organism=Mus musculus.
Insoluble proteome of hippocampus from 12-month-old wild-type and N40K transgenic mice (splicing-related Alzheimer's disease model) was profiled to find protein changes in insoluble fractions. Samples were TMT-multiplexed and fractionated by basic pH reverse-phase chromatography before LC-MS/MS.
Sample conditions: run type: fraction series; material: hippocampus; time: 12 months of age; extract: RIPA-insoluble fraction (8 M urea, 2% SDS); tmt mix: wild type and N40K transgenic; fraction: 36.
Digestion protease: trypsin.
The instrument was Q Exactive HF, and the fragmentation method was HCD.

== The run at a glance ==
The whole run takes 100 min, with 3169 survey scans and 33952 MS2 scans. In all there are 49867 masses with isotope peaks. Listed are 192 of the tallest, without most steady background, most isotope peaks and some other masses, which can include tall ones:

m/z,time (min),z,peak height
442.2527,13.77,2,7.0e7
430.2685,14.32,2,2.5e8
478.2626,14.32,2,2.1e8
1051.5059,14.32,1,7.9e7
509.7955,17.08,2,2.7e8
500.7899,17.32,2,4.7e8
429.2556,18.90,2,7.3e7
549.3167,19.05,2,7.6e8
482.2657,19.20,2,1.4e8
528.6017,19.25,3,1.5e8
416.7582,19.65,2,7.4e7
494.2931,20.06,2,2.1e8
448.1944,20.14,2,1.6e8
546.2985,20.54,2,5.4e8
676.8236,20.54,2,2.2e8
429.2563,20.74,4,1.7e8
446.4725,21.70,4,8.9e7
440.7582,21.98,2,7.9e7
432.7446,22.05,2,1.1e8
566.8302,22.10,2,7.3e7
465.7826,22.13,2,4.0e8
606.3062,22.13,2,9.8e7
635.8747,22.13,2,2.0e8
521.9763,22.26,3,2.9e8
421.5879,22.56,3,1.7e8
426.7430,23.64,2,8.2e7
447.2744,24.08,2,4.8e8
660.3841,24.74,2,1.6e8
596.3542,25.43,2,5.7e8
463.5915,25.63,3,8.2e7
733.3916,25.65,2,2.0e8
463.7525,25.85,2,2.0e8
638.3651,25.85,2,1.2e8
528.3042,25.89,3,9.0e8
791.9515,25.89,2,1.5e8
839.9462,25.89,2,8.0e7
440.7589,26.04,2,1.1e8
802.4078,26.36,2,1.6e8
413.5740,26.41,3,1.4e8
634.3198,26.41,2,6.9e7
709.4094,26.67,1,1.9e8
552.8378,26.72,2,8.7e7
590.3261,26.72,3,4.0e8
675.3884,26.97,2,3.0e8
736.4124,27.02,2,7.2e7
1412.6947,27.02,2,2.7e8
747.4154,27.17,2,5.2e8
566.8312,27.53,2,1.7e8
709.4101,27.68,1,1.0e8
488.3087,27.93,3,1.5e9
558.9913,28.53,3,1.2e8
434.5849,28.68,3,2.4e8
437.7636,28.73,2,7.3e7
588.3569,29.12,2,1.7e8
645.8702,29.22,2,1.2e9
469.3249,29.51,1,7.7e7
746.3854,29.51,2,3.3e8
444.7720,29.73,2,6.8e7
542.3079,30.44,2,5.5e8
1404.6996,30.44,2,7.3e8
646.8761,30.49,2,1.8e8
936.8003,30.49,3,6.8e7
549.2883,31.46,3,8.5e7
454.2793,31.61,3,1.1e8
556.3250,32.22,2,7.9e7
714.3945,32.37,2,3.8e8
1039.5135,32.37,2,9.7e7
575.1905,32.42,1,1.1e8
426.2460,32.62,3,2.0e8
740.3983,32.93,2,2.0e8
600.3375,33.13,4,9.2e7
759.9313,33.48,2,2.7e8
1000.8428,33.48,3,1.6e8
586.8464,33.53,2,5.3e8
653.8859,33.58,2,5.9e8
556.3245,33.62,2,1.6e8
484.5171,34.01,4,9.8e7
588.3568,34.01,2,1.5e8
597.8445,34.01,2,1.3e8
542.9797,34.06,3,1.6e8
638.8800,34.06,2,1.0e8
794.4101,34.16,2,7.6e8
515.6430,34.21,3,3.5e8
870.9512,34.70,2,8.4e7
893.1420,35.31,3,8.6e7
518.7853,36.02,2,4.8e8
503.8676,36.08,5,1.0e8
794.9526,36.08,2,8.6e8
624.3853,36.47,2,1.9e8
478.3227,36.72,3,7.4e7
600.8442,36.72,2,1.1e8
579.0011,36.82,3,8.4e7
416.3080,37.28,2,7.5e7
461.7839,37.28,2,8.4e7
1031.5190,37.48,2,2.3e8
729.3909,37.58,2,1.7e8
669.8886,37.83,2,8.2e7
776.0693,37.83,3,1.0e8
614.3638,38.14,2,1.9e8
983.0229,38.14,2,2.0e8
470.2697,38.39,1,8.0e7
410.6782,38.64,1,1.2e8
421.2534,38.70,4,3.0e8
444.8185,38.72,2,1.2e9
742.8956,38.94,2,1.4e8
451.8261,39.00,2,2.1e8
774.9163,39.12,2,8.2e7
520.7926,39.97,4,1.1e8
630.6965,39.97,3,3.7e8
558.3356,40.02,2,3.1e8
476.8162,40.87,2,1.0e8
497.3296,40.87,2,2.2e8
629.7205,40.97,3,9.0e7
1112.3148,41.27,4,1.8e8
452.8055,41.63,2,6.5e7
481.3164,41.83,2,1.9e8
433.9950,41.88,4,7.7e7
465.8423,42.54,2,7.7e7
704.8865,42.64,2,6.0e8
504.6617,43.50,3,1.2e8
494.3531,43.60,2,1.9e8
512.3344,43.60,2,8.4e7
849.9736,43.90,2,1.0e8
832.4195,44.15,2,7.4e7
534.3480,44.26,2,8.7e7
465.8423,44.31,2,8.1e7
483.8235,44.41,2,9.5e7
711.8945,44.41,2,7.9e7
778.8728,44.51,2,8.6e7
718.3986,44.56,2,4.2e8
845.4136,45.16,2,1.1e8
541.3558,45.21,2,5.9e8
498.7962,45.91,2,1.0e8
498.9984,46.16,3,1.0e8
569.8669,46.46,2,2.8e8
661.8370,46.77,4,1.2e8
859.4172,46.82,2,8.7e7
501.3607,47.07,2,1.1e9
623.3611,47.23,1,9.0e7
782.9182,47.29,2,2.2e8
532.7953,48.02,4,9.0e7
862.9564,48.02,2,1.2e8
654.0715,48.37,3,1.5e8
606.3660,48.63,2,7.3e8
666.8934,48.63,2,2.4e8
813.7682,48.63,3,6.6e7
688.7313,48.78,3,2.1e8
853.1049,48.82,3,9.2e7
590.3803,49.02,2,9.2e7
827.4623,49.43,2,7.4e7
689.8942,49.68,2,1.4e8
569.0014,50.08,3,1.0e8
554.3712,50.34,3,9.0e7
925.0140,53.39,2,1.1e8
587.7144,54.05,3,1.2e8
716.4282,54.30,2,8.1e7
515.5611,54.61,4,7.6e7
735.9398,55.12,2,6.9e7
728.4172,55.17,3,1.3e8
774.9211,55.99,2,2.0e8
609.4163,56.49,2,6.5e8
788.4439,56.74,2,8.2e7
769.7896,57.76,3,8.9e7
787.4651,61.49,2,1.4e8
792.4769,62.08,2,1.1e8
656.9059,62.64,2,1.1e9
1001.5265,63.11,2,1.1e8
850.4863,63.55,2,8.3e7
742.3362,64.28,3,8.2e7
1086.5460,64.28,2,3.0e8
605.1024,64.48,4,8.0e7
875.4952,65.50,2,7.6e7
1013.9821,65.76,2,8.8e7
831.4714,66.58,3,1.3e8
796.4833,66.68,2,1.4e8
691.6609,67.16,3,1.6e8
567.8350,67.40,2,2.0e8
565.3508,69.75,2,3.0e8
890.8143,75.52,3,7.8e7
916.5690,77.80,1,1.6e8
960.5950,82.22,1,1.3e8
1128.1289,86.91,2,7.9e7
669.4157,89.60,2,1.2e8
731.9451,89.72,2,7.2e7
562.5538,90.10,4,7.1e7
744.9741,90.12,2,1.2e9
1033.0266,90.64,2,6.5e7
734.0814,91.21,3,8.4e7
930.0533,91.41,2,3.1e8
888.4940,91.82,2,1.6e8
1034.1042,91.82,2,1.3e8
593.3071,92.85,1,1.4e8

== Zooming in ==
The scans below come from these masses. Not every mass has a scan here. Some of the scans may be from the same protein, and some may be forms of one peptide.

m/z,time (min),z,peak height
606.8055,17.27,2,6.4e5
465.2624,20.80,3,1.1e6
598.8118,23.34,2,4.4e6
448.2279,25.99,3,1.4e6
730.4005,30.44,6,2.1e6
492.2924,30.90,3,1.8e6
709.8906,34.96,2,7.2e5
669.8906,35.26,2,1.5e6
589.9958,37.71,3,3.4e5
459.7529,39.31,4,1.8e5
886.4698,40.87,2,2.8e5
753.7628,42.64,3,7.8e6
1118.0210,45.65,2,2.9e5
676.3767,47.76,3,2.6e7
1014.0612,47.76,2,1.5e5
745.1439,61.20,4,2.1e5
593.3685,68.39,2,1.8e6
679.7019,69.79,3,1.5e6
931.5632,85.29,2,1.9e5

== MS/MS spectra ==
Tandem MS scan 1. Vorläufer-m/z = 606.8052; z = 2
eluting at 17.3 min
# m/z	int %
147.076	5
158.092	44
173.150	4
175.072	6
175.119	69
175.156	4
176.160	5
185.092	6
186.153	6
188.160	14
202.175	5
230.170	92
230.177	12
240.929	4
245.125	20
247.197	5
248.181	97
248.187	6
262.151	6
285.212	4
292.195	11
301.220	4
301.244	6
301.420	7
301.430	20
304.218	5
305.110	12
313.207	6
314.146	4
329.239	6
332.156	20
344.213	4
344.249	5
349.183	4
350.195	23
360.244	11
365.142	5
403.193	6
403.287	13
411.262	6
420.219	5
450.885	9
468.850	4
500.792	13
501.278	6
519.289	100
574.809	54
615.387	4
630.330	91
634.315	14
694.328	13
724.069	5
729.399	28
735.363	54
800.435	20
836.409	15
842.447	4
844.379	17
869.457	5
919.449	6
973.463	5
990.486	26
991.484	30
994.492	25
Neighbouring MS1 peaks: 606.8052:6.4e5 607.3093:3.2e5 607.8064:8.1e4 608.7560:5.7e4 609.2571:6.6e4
Peptide call: (+229.16)-M(+15.99)TTDVASSR
Match confidence: fairly high
Ions assigned: y_1 (175.119) | y_2 (262.151) | y_3 (349.183) | y_4 (420.219) | y_5 (519.289) | y_6 (634.315) | y_7 (735.363) | y_8 (836.409) | b_4 (694.328) | y_1-NH3 (158.092) | y_2-NH3 (245.125) | y_3-NH3 (332.156) | y_4-NH3 (403.193) | y_5-H2O (501.278) | b_4-CH4SO (630.330) | b_5-CH4SO (729.399) | b_6-CH4SO (800.435) | precursor-CH4SO(2+) (574.809) | tag ion (230.170)

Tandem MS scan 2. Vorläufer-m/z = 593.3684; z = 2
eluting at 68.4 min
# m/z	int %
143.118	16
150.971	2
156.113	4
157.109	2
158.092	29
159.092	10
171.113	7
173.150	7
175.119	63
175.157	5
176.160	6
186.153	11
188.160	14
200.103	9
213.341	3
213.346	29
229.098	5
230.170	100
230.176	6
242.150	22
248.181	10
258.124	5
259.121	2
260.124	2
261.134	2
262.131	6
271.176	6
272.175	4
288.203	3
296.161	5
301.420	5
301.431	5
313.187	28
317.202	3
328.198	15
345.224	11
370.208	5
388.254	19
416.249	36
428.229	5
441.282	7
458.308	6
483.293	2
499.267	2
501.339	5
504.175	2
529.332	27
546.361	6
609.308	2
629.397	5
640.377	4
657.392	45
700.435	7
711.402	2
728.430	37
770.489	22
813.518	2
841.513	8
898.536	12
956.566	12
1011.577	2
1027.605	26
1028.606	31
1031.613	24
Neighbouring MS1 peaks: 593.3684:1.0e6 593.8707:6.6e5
Peptide call: (+229.16)-WIQAIGLR
Match confidence: high
Ions assigned: y_1 (175.119) | y_2 (288.203) | y_3 (345.224) | y_4 (458.308) | y_7 (770.489) | b_1 (416.249) | b_2 (529.332) | b_3 (657.392) | b_4 (728.430) | b_5 (841.513) | b_6 (898.536) | y_1-H2O (157.109) | y_1-NH3 (158.092) | y_2-NH3 (271.176) | y_3-NH3 (328.198) | y_4-NH3 (441.282) | b_4-NH3 (711.402) | a_1 (388.254) | a_2 (501.339) | a_3 (629.397) | a_4 (700.435) | a_5 (813.518) | internal IG-CO (143.118) | internal IG (171.113) | internal QA (200.103) | internal IQ (242.150) | internal IQA (313.187) | internal QAIG (370.208) | imm(W) (159.092) | tag ion (230.170)

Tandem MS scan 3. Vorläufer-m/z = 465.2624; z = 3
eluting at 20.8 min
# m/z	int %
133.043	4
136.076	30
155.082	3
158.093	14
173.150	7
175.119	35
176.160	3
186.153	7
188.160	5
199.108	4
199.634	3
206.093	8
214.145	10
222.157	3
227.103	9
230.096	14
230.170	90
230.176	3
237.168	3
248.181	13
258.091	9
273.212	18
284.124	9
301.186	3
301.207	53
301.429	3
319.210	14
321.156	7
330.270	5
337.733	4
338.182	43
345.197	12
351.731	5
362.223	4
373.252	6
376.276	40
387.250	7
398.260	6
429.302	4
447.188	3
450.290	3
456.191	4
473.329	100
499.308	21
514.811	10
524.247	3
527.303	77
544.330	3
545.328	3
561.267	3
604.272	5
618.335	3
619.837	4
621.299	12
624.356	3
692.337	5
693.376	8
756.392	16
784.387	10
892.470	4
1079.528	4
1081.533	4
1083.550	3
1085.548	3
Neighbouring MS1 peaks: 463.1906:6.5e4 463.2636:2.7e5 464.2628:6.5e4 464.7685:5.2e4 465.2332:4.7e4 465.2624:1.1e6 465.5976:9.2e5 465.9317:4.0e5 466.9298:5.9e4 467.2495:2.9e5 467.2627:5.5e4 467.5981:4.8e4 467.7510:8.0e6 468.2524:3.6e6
Peptide call: (+229.16)-APEPC(+57.02)HPK(+229.16)
Match confidence: high
Ions assigned: y_1 (376.276) | y_2 (473.329) | y_2(2+) (237.168) | b_1 (301.207) | b_2 (398.260) | b_3 (527.303) | b_4 (624.356) | b_5 (784.387) | a_1 (273.212) | a_3 (499.308) | a_5 (756.392) | imm(C(cam)) (133.043) | tag ion (230.170)

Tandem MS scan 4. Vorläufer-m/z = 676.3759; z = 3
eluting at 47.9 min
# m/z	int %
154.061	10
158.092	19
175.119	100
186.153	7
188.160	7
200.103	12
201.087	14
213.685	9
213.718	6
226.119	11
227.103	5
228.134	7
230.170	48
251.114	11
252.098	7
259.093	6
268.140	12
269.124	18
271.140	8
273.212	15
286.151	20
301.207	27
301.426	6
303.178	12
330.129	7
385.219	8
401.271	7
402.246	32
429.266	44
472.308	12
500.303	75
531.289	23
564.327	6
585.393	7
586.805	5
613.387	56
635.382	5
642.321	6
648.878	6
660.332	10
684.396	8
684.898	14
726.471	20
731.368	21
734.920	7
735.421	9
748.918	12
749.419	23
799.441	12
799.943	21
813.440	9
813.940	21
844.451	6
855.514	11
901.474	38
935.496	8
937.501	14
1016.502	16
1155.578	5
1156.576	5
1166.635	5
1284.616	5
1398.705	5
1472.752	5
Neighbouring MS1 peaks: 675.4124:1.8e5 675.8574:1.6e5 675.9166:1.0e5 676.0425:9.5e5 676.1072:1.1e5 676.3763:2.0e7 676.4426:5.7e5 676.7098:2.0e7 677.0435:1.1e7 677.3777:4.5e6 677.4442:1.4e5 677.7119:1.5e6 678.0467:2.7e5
Peptide call: (+229.16)-AQALLERDGLAEEVQR
Match confidence: high
Ions assigned: y_1 (175.119) | y_2 (303.178) | y_3 (402.246) | y_4 (531.289) | y_5 (660.332) | y_6 (731.368) | y_7 (844.451) | y_8 (901.474) | y_9 (1016.502) | y_10(2+) (586.805) | b_1 (301.207) | b_2 (429.266) | b_3 (500.303) | b_4 (613.387) | b_5 (726.471) | b_6 (855.514) | b_10(2+) (648.878) | b_11(2+) (684.396) | b_12(2+) (748.918) | b_13(2+) (813.440) | y_1-NH3 (158.092) | y_2-NH3 (286.151) | y_3-NH3 (385.219) | y_5-H2O (642.321) | y_10-NH3 (1155.578) | y_11-NH3 (1284.616) | b_9-NH3 (1166.635) | a_1 (273.212) | a_2 (401.271) | a_3 (472.308) | a_4 (585.393) | internal QA (200.103) | internal AE (201.087) | internal VQ (228.134) | internal EE (259.093) | internal AEE (330.129) | tag ion (230.170) | y_10-NH3+i (1156.576)

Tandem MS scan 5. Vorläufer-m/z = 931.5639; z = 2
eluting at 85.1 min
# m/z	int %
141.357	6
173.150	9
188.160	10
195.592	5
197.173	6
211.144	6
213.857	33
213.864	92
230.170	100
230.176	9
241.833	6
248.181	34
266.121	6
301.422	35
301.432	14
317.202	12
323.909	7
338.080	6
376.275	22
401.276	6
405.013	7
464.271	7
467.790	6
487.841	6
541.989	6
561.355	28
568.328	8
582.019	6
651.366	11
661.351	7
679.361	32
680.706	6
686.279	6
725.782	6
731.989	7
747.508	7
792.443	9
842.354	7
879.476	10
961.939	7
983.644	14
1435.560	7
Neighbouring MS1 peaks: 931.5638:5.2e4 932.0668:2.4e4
Peptide call: (+229.16)-SFSQLSPLVLGQK(+229.16)
Match confidence: high
Ions assigned: y_1 (376.275) | y_3 (561.355) | y_7 (983.644) | b_1 (317.202) | b_2 (464.271) | b_4 (679.361) | b_5 (792.443) | b_6 (879.476) | b_4-H2O (661.351) | a_4 (651.366) | tag ion (230.170)

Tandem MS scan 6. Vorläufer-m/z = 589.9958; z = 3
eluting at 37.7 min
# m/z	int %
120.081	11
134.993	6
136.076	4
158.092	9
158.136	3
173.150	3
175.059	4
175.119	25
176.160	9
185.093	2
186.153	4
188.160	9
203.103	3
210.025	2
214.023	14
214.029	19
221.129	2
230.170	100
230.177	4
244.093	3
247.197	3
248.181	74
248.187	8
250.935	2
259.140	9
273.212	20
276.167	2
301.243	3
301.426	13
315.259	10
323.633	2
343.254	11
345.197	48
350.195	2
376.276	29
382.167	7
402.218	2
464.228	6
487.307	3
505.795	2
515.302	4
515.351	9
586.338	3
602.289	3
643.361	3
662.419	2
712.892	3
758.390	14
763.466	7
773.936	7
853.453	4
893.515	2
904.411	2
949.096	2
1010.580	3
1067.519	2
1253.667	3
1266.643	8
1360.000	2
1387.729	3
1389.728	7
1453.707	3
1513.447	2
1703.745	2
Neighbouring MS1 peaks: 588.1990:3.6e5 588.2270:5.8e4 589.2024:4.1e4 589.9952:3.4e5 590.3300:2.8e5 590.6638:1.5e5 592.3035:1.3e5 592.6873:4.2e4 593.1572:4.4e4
Peptide call: (+229.16)-N(+0.98)GLAGDTETFRK(+229.16)
Match confidence: high
Ions assigned: y_1 (376.276) | y_6 (1010.580) | y_6(2+) (505.795) | y_9 (1253.667) | b_1 (345.197) | b_2 (402.218) | b_3 (515.302) | b_4 (586.338) | b_5 (643.361) | b_6 (758.390) | y_2-NH3 (515.351) | y_3-NH3 (662.419) | y_4-NH3 (763.466) | a_3 (487.307) | internal AGD (244.093) | imm(F) (120.081) | tag ion (230.170)

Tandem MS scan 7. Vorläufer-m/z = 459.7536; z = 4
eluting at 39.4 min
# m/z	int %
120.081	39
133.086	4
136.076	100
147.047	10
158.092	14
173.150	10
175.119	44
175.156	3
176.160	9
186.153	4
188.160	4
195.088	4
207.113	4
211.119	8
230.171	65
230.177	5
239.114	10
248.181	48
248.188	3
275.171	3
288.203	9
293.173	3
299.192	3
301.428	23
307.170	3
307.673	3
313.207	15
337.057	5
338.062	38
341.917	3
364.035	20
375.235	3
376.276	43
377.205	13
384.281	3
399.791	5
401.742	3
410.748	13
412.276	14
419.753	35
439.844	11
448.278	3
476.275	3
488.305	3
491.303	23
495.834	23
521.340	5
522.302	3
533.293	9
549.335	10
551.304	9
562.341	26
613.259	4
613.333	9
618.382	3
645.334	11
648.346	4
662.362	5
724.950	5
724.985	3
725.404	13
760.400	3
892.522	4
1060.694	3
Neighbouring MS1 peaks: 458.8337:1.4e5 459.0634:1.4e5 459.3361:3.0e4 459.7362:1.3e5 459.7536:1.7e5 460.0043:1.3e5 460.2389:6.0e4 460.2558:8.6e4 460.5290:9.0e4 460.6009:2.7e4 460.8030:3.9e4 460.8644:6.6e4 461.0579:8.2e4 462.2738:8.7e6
Peptide call: (+229.16)-M(+15.99)VHFLTHYADK(+229.16)
Match confidence: fairly high
Ions assigned: y_1 (376.276) | y_2 (491.303) | y_3 (562.341) | y_4 (725.404) | b_1 (377.205) | b_2 (476.275) | b_3 (613.333) | b_3(2+) (307.170) | b_4 (760.400) | b_2-CH4SO (412.276) | b_3-CH4SO (549.335) | a_2 (448.278) | imm(F) (120.081) | imm(Y) (136.076) | tag ion (230.171)

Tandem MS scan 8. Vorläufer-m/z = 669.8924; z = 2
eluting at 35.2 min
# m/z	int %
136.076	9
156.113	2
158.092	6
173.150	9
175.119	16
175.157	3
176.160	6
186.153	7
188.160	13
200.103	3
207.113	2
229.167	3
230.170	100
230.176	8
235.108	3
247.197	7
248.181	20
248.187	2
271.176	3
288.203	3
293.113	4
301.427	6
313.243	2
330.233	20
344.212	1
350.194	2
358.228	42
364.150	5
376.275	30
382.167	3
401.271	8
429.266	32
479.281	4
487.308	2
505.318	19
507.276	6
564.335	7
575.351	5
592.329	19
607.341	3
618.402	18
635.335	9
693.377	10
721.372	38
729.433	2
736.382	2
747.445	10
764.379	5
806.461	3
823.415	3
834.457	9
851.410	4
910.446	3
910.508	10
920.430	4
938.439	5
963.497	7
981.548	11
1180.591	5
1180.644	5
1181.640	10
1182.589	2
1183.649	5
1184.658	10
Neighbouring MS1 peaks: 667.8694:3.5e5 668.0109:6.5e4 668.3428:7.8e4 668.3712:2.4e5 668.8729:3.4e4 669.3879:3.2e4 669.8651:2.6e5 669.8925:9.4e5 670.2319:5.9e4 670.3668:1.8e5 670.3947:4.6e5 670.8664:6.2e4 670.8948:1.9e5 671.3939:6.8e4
Peptide call: (+229.16)-QAYEIEK(+229.16)
Match confidence: fairly high
Ions assigned: y_1 (376.275) | y_2 (505.318) | y_3 (618.402) | y_4 (747.445) | y_5 (910.508) | y_6 (981.548) | b_1 (358.228) | b_2 (429.266) | b_3 (592.329) | b_4 (721.372) | b_5 (834.457) | b_6 (963.497) | y_2-H2O (487.308) | y_4-H2O (729.433) | a_1 (330.233) | a_2 (401.271) | a_3 (564.335) | a_4 (693.377) | a_5 (806.461) | internal AY-CO (207.113) | internal AY (235.108) | internal YE (293.113) | internal AYE (364.150) | imm(Y) (136.076) | tag ion (230.170)
Probable second peptide in the scan: (+229.16)-GGYQESSLLR [z=2] - y_1 (175.119) | y_2 (288.203) | b_2 (344.212) | b_3 (507.276) | y_5 (575.351) | b_4 (635.335) | b_5 (764.379) | b_6 (851.410) | b_7 (938.439)

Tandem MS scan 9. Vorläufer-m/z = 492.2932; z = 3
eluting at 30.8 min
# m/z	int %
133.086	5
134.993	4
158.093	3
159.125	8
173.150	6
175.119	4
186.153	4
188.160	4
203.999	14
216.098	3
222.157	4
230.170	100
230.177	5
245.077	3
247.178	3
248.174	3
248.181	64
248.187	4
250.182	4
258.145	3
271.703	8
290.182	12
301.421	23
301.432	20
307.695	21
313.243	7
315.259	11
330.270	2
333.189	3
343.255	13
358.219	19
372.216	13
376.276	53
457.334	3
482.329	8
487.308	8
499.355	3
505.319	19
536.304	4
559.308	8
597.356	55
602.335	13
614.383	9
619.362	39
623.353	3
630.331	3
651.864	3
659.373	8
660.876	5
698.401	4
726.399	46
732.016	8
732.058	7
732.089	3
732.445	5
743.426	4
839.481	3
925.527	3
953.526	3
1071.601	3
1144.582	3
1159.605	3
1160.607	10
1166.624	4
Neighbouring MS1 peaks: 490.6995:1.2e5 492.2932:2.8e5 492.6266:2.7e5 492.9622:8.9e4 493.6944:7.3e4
Peptide call: (+229.16)-LRDEINEK(+229.16)
Match confidence: high
Ions assigned: y_1 (376.276) | y_2 (505.319) | y_3 (619.362) | y_4 (732.445) | b_1 (343.255) | b_2 (499.355) | b_2(2+) (250.182) | b_3 (614.383) | b_3(2+) (307.695) | b_4 (743.426) | b_4(2+) (372.216) | y_2-H2O (487.308) | y_3-NH3 (602.335) | b_2-NH3 (482.329) | b_3-NH3 (597.356) | b_4-NH3 (726.399) | b_5-NH3 (839.481) | b_6-NH3 (953.526) | a_1 (315.259) | internal DE (245.077) | tag ion (230.170)

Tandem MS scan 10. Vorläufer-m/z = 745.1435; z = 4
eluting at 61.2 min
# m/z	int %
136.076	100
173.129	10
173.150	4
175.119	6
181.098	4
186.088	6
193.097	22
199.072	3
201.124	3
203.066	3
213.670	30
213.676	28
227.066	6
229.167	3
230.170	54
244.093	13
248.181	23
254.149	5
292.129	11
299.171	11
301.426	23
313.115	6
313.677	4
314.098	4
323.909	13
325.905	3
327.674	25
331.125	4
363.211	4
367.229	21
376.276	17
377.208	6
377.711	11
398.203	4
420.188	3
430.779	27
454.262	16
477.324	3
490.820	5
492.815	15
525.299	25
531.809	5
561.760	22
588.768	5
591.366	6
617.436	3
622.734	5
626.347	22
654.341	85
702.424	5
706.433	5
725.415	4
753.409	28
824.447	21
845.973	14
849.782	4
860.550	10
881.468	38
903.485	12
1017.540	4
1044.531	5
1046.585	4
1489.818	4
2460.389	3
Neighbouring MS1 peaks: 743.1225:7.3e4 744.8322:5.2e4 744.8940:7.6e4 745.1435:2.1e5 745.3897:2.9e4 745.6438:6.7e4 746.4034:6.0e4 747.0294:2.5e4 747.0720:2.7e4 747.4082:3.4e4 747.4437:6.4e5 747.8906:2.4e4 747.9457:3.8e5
Peptide call: (+229.16)-HSAEVAGYQDSIGQLESDLRNTK(+229.16) selected as M+1
Match confidence: high
Ions assigned: y_1 (376.276) | y_2 (477.324) | y_3 (591.366) | y_5 (860.550) | y_5(2+) (430.779) | y_7(2+) (531.809) | y_11 (1489.818) | b_1 (367.229) | b_2 (454.262) | b_3 (525.299) | b_4 (654.341) | b_4(2+) (327.674) | b_5 (753.409) | b_5(2+) (377.208) | b_6 (824.447) | b_7 (881.468) | b_8 (1044.531) | b_3-H2O(2+) (254.149) | a_4 (626.347) | a_5 (725.415) | internal SI-CO (173.129) | internal GQ (186.088) | internal SI (201.124) | internal DS (203.066) | internal QD (244.093) | internal YQ (292.129) | internal IGQ (299.171) | internal QDS-H2O (313.115) | internal QDS (331.125) | internal AGYQ (420.188) | imm(Y) (136.076) | tag ion (230.170) | b_5(2+)+i (377.711)

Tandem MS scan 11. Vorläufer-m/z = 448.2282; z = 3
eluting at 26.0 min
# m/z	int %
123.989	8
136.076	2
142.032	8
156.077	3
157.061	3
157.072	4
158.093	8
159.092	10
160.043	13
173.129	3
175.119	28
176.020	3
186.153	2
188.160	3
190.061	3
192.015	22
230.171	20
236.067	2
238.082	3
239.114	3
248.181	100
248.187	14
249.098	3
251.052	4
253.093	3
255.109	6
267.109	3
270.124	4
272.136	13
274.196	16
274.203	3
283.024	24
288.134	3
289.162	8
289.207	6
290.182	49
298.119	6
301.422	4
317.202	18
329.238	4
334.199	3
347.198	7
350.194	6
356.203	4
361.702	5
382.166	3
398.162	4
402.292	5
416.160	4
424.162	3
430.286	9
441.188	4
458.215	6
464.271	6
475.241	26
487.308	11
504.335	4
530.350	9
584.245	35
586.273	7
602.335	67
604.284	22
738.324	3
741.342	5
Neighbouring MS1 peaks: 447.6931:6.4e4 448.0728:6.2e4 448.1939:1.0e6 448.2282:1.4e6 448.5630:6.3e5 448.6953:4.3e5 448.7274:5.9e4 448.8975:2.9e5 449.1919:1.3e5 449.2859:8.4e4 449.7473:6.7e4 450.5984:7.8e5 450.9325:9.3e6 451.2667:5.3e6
Peptide call: (+229.16)-SLGDHEWNR
Match confidence: high
Ions assigned: y_1 (175.119) | y_2 (289.162) | y_3 (475.241) | y_4 (604.284) | y_5 (741.342) | b_1 (317.202) | b_2 (430.286) | b_3 (487.308) | b_4 (602.335) | y_1-NH3 (158.093) | y_2-NH3 (272.136) | y_3-NH3 (458.215) | y_4-H2O (586.273) | a_1 (289.207) | a_2 (402.292) | imm(W) (159.092) | tag ion (230.171)

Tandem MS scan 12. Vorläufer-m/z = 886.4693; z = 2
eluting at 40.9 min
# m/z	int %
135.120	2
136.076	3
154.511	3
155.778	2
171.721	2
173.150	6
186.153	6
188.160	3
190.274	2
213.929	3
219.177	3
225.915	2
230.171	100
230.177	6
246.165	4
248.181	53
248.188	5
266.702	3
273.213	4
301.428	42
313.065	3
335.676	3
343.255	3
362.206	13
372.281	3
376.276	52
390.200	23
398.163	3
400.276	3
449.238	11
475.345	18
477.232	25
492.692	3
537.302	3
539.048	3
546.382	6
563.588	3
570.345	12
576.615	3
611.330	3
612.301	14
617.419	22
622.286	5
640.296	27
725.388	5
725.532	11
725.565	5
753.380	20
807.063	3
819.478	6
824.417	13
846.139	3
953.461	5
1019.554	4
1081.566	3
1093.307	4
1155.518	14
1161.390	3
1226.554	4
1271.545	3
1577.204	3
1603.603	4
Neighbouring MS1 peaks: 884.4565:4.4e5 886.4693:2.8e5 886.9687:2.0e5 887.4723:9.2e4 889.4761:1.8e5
Peptide call: (+229.16)-C(+57.02)SYIAESDAAVK(+229.16)
Match confidence: high
Ions assigned: y_1 (376.276) | y_2 (475.345) | y_3 (546.382) | y_4 (617.419) | y_6 (819.478) | y_8 (1019.554) | b_1 (390.200) | b_2 (477.232) | b_3 (640.296) | b_4 (753.380) | b_5 (824.417) | b_6 (953.461) | b_8 (1155.518) | b_9 (1226.554) | b_3-H2O (622.286) | a_1 (362.206) | a_2 (449.238) | a_3 (612.301) | a_4 (725.388) | imm(Y) (136.076) | tag ion (230.171)

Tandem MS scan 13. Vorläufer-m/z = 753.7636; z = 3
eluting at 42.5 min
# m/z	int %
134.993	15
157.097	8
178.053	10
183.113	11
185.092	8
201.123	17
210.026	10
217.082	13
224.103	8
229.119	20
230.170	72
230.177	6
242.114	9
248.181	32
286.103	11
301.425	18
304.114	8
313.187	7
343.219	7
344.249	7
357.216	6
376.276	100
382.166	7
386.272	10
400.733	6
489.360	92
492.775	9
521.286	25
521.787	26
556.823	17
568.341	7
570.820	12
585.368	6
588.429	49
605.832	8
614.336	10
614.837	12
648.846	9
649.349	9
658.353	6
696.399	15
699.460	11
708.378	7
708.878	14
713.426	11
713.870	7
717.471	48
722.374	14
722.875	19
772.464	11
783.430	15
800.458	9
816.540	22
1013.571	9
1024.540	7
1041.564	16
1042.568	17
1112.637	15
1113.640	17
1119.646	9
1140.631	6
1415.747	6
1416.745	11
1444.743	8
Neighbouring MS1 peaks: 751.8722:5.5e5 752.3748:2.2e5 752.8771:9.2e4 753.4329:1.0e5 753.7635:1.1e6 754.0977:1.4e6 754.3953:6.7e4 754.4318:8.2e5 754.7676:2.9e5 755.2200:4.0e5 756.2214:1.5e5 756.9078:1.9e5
Peptide call: (+229.16)-RQAQSPSGVSSEVEVLK(+229.16)
Match confidence: high
Ions assigned: y_1 (376.276) | y_2 (489.360) | y_3 (588.429) | y_4 (717.471) | y_5 (816.540) | y_8 (1119.646) | b_1 (386.272) | b_3 (585.368) | b_4 (713.426) | b_4(2+) (357.216) | b_5 (800.458) | b_5(2+) (400.733) | b_7(2+) (492.775) | b_8 (1041.564) | b_8(2+) (521.286) | b_9 (1140.631) | b_9(2+) (570.820) | b_10(2+) (614.336) | b_12(2+) (722.374) | y_4-H2O (699.460) | b_3-NH3 (568.341) | b_4-NH3 (696.399) | b_5-NH3 (783.430) | b_8-NH3 (1024.540) | b_11-H2O(2+) (648.846) | a_5 (772.464) | a_8 (1013.571) | a_9 (1112.637) | internal GV (157.097) | internal SP (185.092) | internal EV-CO (201.123) | internal SE (217.082) | internal PSG-H2O (224.103) | internal EV (229.119) | internal PSG (242.114) | internal SSE-H2O (286.103) | internal SSE (304.114) | tag ion (230.170) | b_8(2+)+i (521.787) | b_10(2+)+i (614.837) | b_11-H2O(2+)+i (649.349) | b_12(2+)+i (722.875) | b_8+i (1042.568) | a_9+i (1113.640)

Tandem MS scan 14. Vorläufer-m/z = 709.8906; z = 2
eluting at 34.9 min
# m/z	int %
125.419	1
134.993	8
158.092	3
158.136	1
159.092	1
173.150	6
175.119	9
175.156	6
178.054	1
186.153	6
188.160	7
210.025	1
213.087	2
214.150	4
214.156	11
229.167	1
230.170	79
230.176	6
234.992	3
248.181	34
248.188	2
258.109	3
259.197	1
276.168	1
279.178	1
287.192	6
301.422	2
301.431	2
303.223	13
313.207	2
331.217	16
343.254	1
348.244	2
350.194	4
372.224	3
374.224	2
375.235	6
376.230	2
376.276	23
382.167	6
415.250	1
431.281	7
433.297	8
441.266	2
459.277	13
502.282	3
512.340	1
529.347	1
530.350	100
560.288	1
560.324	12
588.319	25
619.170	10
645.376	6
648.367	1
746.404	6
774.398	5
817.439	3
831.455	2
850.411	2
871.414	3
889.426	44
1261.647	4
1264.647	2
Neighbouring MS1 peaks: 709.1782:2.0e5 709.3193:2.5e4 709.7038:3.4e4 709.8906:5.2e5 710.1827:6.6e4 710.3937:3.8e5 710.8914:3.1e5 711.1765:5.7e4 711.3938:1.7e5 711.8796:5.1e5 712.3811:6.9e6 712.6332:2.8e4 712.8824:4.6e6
Peptide call: (+229.16)-TQEWDPGK(+229.16)
Match confidence: high
Ions assigned: y_1 (376.276) | y_2 (433.297) | y_3 (530.350) | y_4 (645.376) | y_5 (831.455) | b_1 (331.217) | b_2 (459.277) | b_3 (588.319) | b_4 (774.398) | b_5 (889.426) | y_3-H2O (512.340) | b_2-H2O (441.266) | b_5-H2O (871.414) | a_1 (303.223) | a_2 (431.281) | a_3 (560.324) | a_4 (746.404) | internal DP (213.087) | internal QE (258.109) | imm(W) (159.092) | tag ion (230.170)

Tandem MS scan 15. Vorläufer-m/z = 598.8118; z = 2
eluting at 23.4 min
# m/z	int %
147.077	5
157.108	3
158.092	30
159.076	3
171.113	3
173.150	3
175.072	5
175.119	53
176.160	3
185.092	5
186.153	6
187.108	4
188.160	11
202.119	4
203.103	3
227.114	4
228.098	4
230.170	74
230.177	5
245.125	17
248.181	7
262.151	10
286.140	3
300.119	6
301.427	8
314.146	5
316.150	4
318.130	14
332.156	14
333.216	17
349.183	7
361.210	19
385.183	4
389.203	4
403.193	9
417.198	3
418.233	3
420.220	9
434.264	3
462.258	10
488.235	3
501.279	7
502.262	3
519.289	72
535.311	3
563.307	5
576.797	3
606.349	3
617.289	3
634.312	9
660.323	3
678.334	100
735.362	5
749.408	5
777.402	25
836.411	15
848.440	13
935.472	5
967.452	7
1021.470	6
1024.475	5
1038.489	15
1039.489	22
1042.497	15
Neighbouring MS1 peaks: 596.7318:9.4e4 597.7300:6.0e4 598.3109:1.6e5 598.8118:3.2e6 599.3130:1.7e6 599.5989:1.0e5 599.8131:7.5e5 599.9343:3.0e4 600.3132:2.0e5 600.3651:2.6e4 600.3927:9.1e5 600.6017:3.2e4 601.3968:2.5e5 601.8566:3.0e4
Relative to scan 1, the neutral mass is about 15.99 Da lighter. The peaks in common include scan 1's y_1, y_2, y_3, y_4, y_5, y_6, y_7 and y_8. Moved by the same mass: that scan's b_4 to 678.334.
Peptide call: (+229.16)-MTTDVASSR
Match confidence: high
Ions assigned: y_1 (175.119) | y_2 (262.151) | y_3 (349.183) | y_4 (420.220) | y_5 (519.289) | y_6 (634.312) | y_7 (735.362) | y_8 (836.411) | b_1 (361.210) | b_2 (462.258) | b_3 (563.307) | b_4 (678.334) | b_5 (777.402) | b_6 (848.440) | b_7 (935.472) | y_1-H2O (157.108) | y_1-NH3 (158.092) | y_2-NH3 (245.125) | y_3-NH3 (332.156) | y_4-NH3 (403.193) | y_5-H2O (501.279) | y_5-NH3 (502.262) | y_6-NH3 (617.289) | b_4-H2O (660.323) | a_1 (333.216) | a_2 (434.264) | a_3 (535.311) | a_5 (749.408) | internal SS-CO (147.077) | internal AS (159.076) | internal VA (171.113) | internal SS (175.072) | internal TT-H2O (185.092) | internal TT (203.103) | internal DVA (286.140) | internal TTD-H2O (300.119) | internal TDV (316.150) | internal TTD (318.130) | internal TTDV (417.198) | tag ion (230.170)

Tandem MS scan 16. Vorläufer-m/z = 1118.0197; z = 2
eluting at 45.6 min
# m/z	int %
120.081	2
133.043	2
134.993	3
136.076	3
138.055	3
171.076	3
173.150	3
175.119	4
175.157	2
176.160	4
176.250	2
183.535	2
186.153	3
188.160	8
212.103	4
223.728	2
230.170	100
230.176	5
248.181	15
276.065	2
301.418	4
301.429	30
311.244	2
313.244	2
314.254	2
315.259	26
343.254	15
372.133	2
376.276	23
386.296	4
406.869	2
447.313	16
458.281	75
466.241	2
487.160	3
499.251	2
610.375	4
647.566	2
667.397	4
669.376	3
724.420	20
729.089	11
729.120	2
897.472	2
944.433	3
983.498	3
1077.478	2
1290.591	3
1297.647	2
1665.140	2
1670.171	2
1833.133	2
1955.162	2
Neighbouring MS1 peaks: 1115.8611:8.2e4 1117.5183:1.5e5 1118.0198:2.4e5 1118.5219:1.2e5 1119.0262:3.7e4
Peptide call: (+229.16)-IDPNC(+57.02)DC(+57.02)FSGDGGYAK(+229.16) selected as M+1
Match confidence: high
Ions assigned: y_1 (376.276) | y_2 (447.313) | y_3 (610.375) | y_4 (667.397) | y_5 (724.420) | y_8 (983.498) | y_10 (1290.591) | b_1 (343.254) | b_2 (458.281) | b_4 (669.376) | b_6 (944.433) | a_1 (315.259) | internal PN (212.103) | internal C(+57.02)D (276.065) | internal PNC(+57.02) (372.133) | internal DPNC(+57.02) (487.160) | imm(F) (120.081) | imm(C(cam)) (133.043) | imm(Y) (136.076) | tag ion (230.170)

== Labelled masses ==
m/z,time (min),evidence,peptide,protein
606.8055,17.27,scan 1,(+229.16)-M(+15.99)TTDVASSR,Ppfia2
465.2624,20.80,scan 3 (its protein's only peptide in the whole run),(+229.16)-APEPC(+57.02)HPK(+229.16),Sprr1a (or a close relative) (rests on one peptide)
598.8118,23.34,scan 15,(+229.16)-MTTDVASSR,Ppfia2
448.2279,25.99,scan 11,(+229.16)-SLGDHEWNR,Ppfia2
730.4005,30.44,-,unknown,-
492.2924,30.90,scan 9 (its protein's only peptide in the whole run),(+229.16)-LRDEINEK(+229.16),Kif5a (rests on one peptide)
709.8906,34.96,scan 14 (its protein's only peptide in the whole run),(+229.16)-TQEWDPGK(+229.16),Tenm1 (rests on one peptide)
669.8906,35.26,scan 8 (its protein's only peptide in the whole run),(+229.16)-QAYEIEK(+229.16),Rb1cc1 (rests on one peptide)
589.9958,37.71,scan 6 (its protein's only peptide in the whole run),(+229.16)-N(+0.98)GLAGDTETFRK(+229.16),Cspg4 (rests on one peptide)
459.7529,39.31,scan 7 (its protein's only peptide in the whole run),(+229.16)-M(+15.99)VHFLTHYADK(+229.16),Ccdc47 (rests on one peptide)
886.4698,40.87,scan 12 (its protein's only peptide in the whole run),(+229.16)-C(+57.02)SYIAESDAAVK(+229.16),Appbp2 (rests on one peptide)
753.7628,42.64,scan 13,(+229.16)-RQAQSPSGVSSEVEVLK(+229.16),Ppfia2
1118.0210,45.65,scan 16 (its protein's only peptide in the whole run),(+229.16)-IDPNC(+57.02)DC(+57.02)FSGDGGYAK(+229.16) selected as M+1,Tenm1 (rests on one peptide)
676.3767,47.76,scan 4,(+229.16)-AQALLERDGLAEEVQR,Ina
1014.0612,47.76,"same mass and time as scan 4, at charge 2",(+229.16)-AQALLERDGLAEEVQR,Ina
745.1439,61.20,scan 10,(+229.16)-HSAEVAGYQDSIGQLESDLRNTK(+229.16) selected as M+1,Ina
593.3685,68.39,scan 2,(+229.16)-WIQAIGLR,Ppfia2
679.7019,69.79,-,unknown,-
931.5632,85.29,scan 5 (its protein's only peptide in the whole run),(+229.16)-SFSQLSPLVLGQK(+229.16),Prdm8 (rests on one peptide)

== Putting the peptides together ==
- Scans 1, 2, 11, 13 and 15: 4 peptides of Liprin-alpha-2 (Ppfia2, Q8BSS9). These scans cover residues 159-175, 594-602, 1116-1123 and 1235-1243 of its 1257 residues.
- Scans 4 and 10: 2 peptides of Alpha-internexin (Ina, P46660). These scans cover residues 162-177 and 347-369 of its 501 residues.
- Scans 14 and 16: 2 peptides of Teneurin-1 (Tenm1, Q9WTS4). These scans cover residues 1481-1496 and 2472-2479 of its 2731 residues.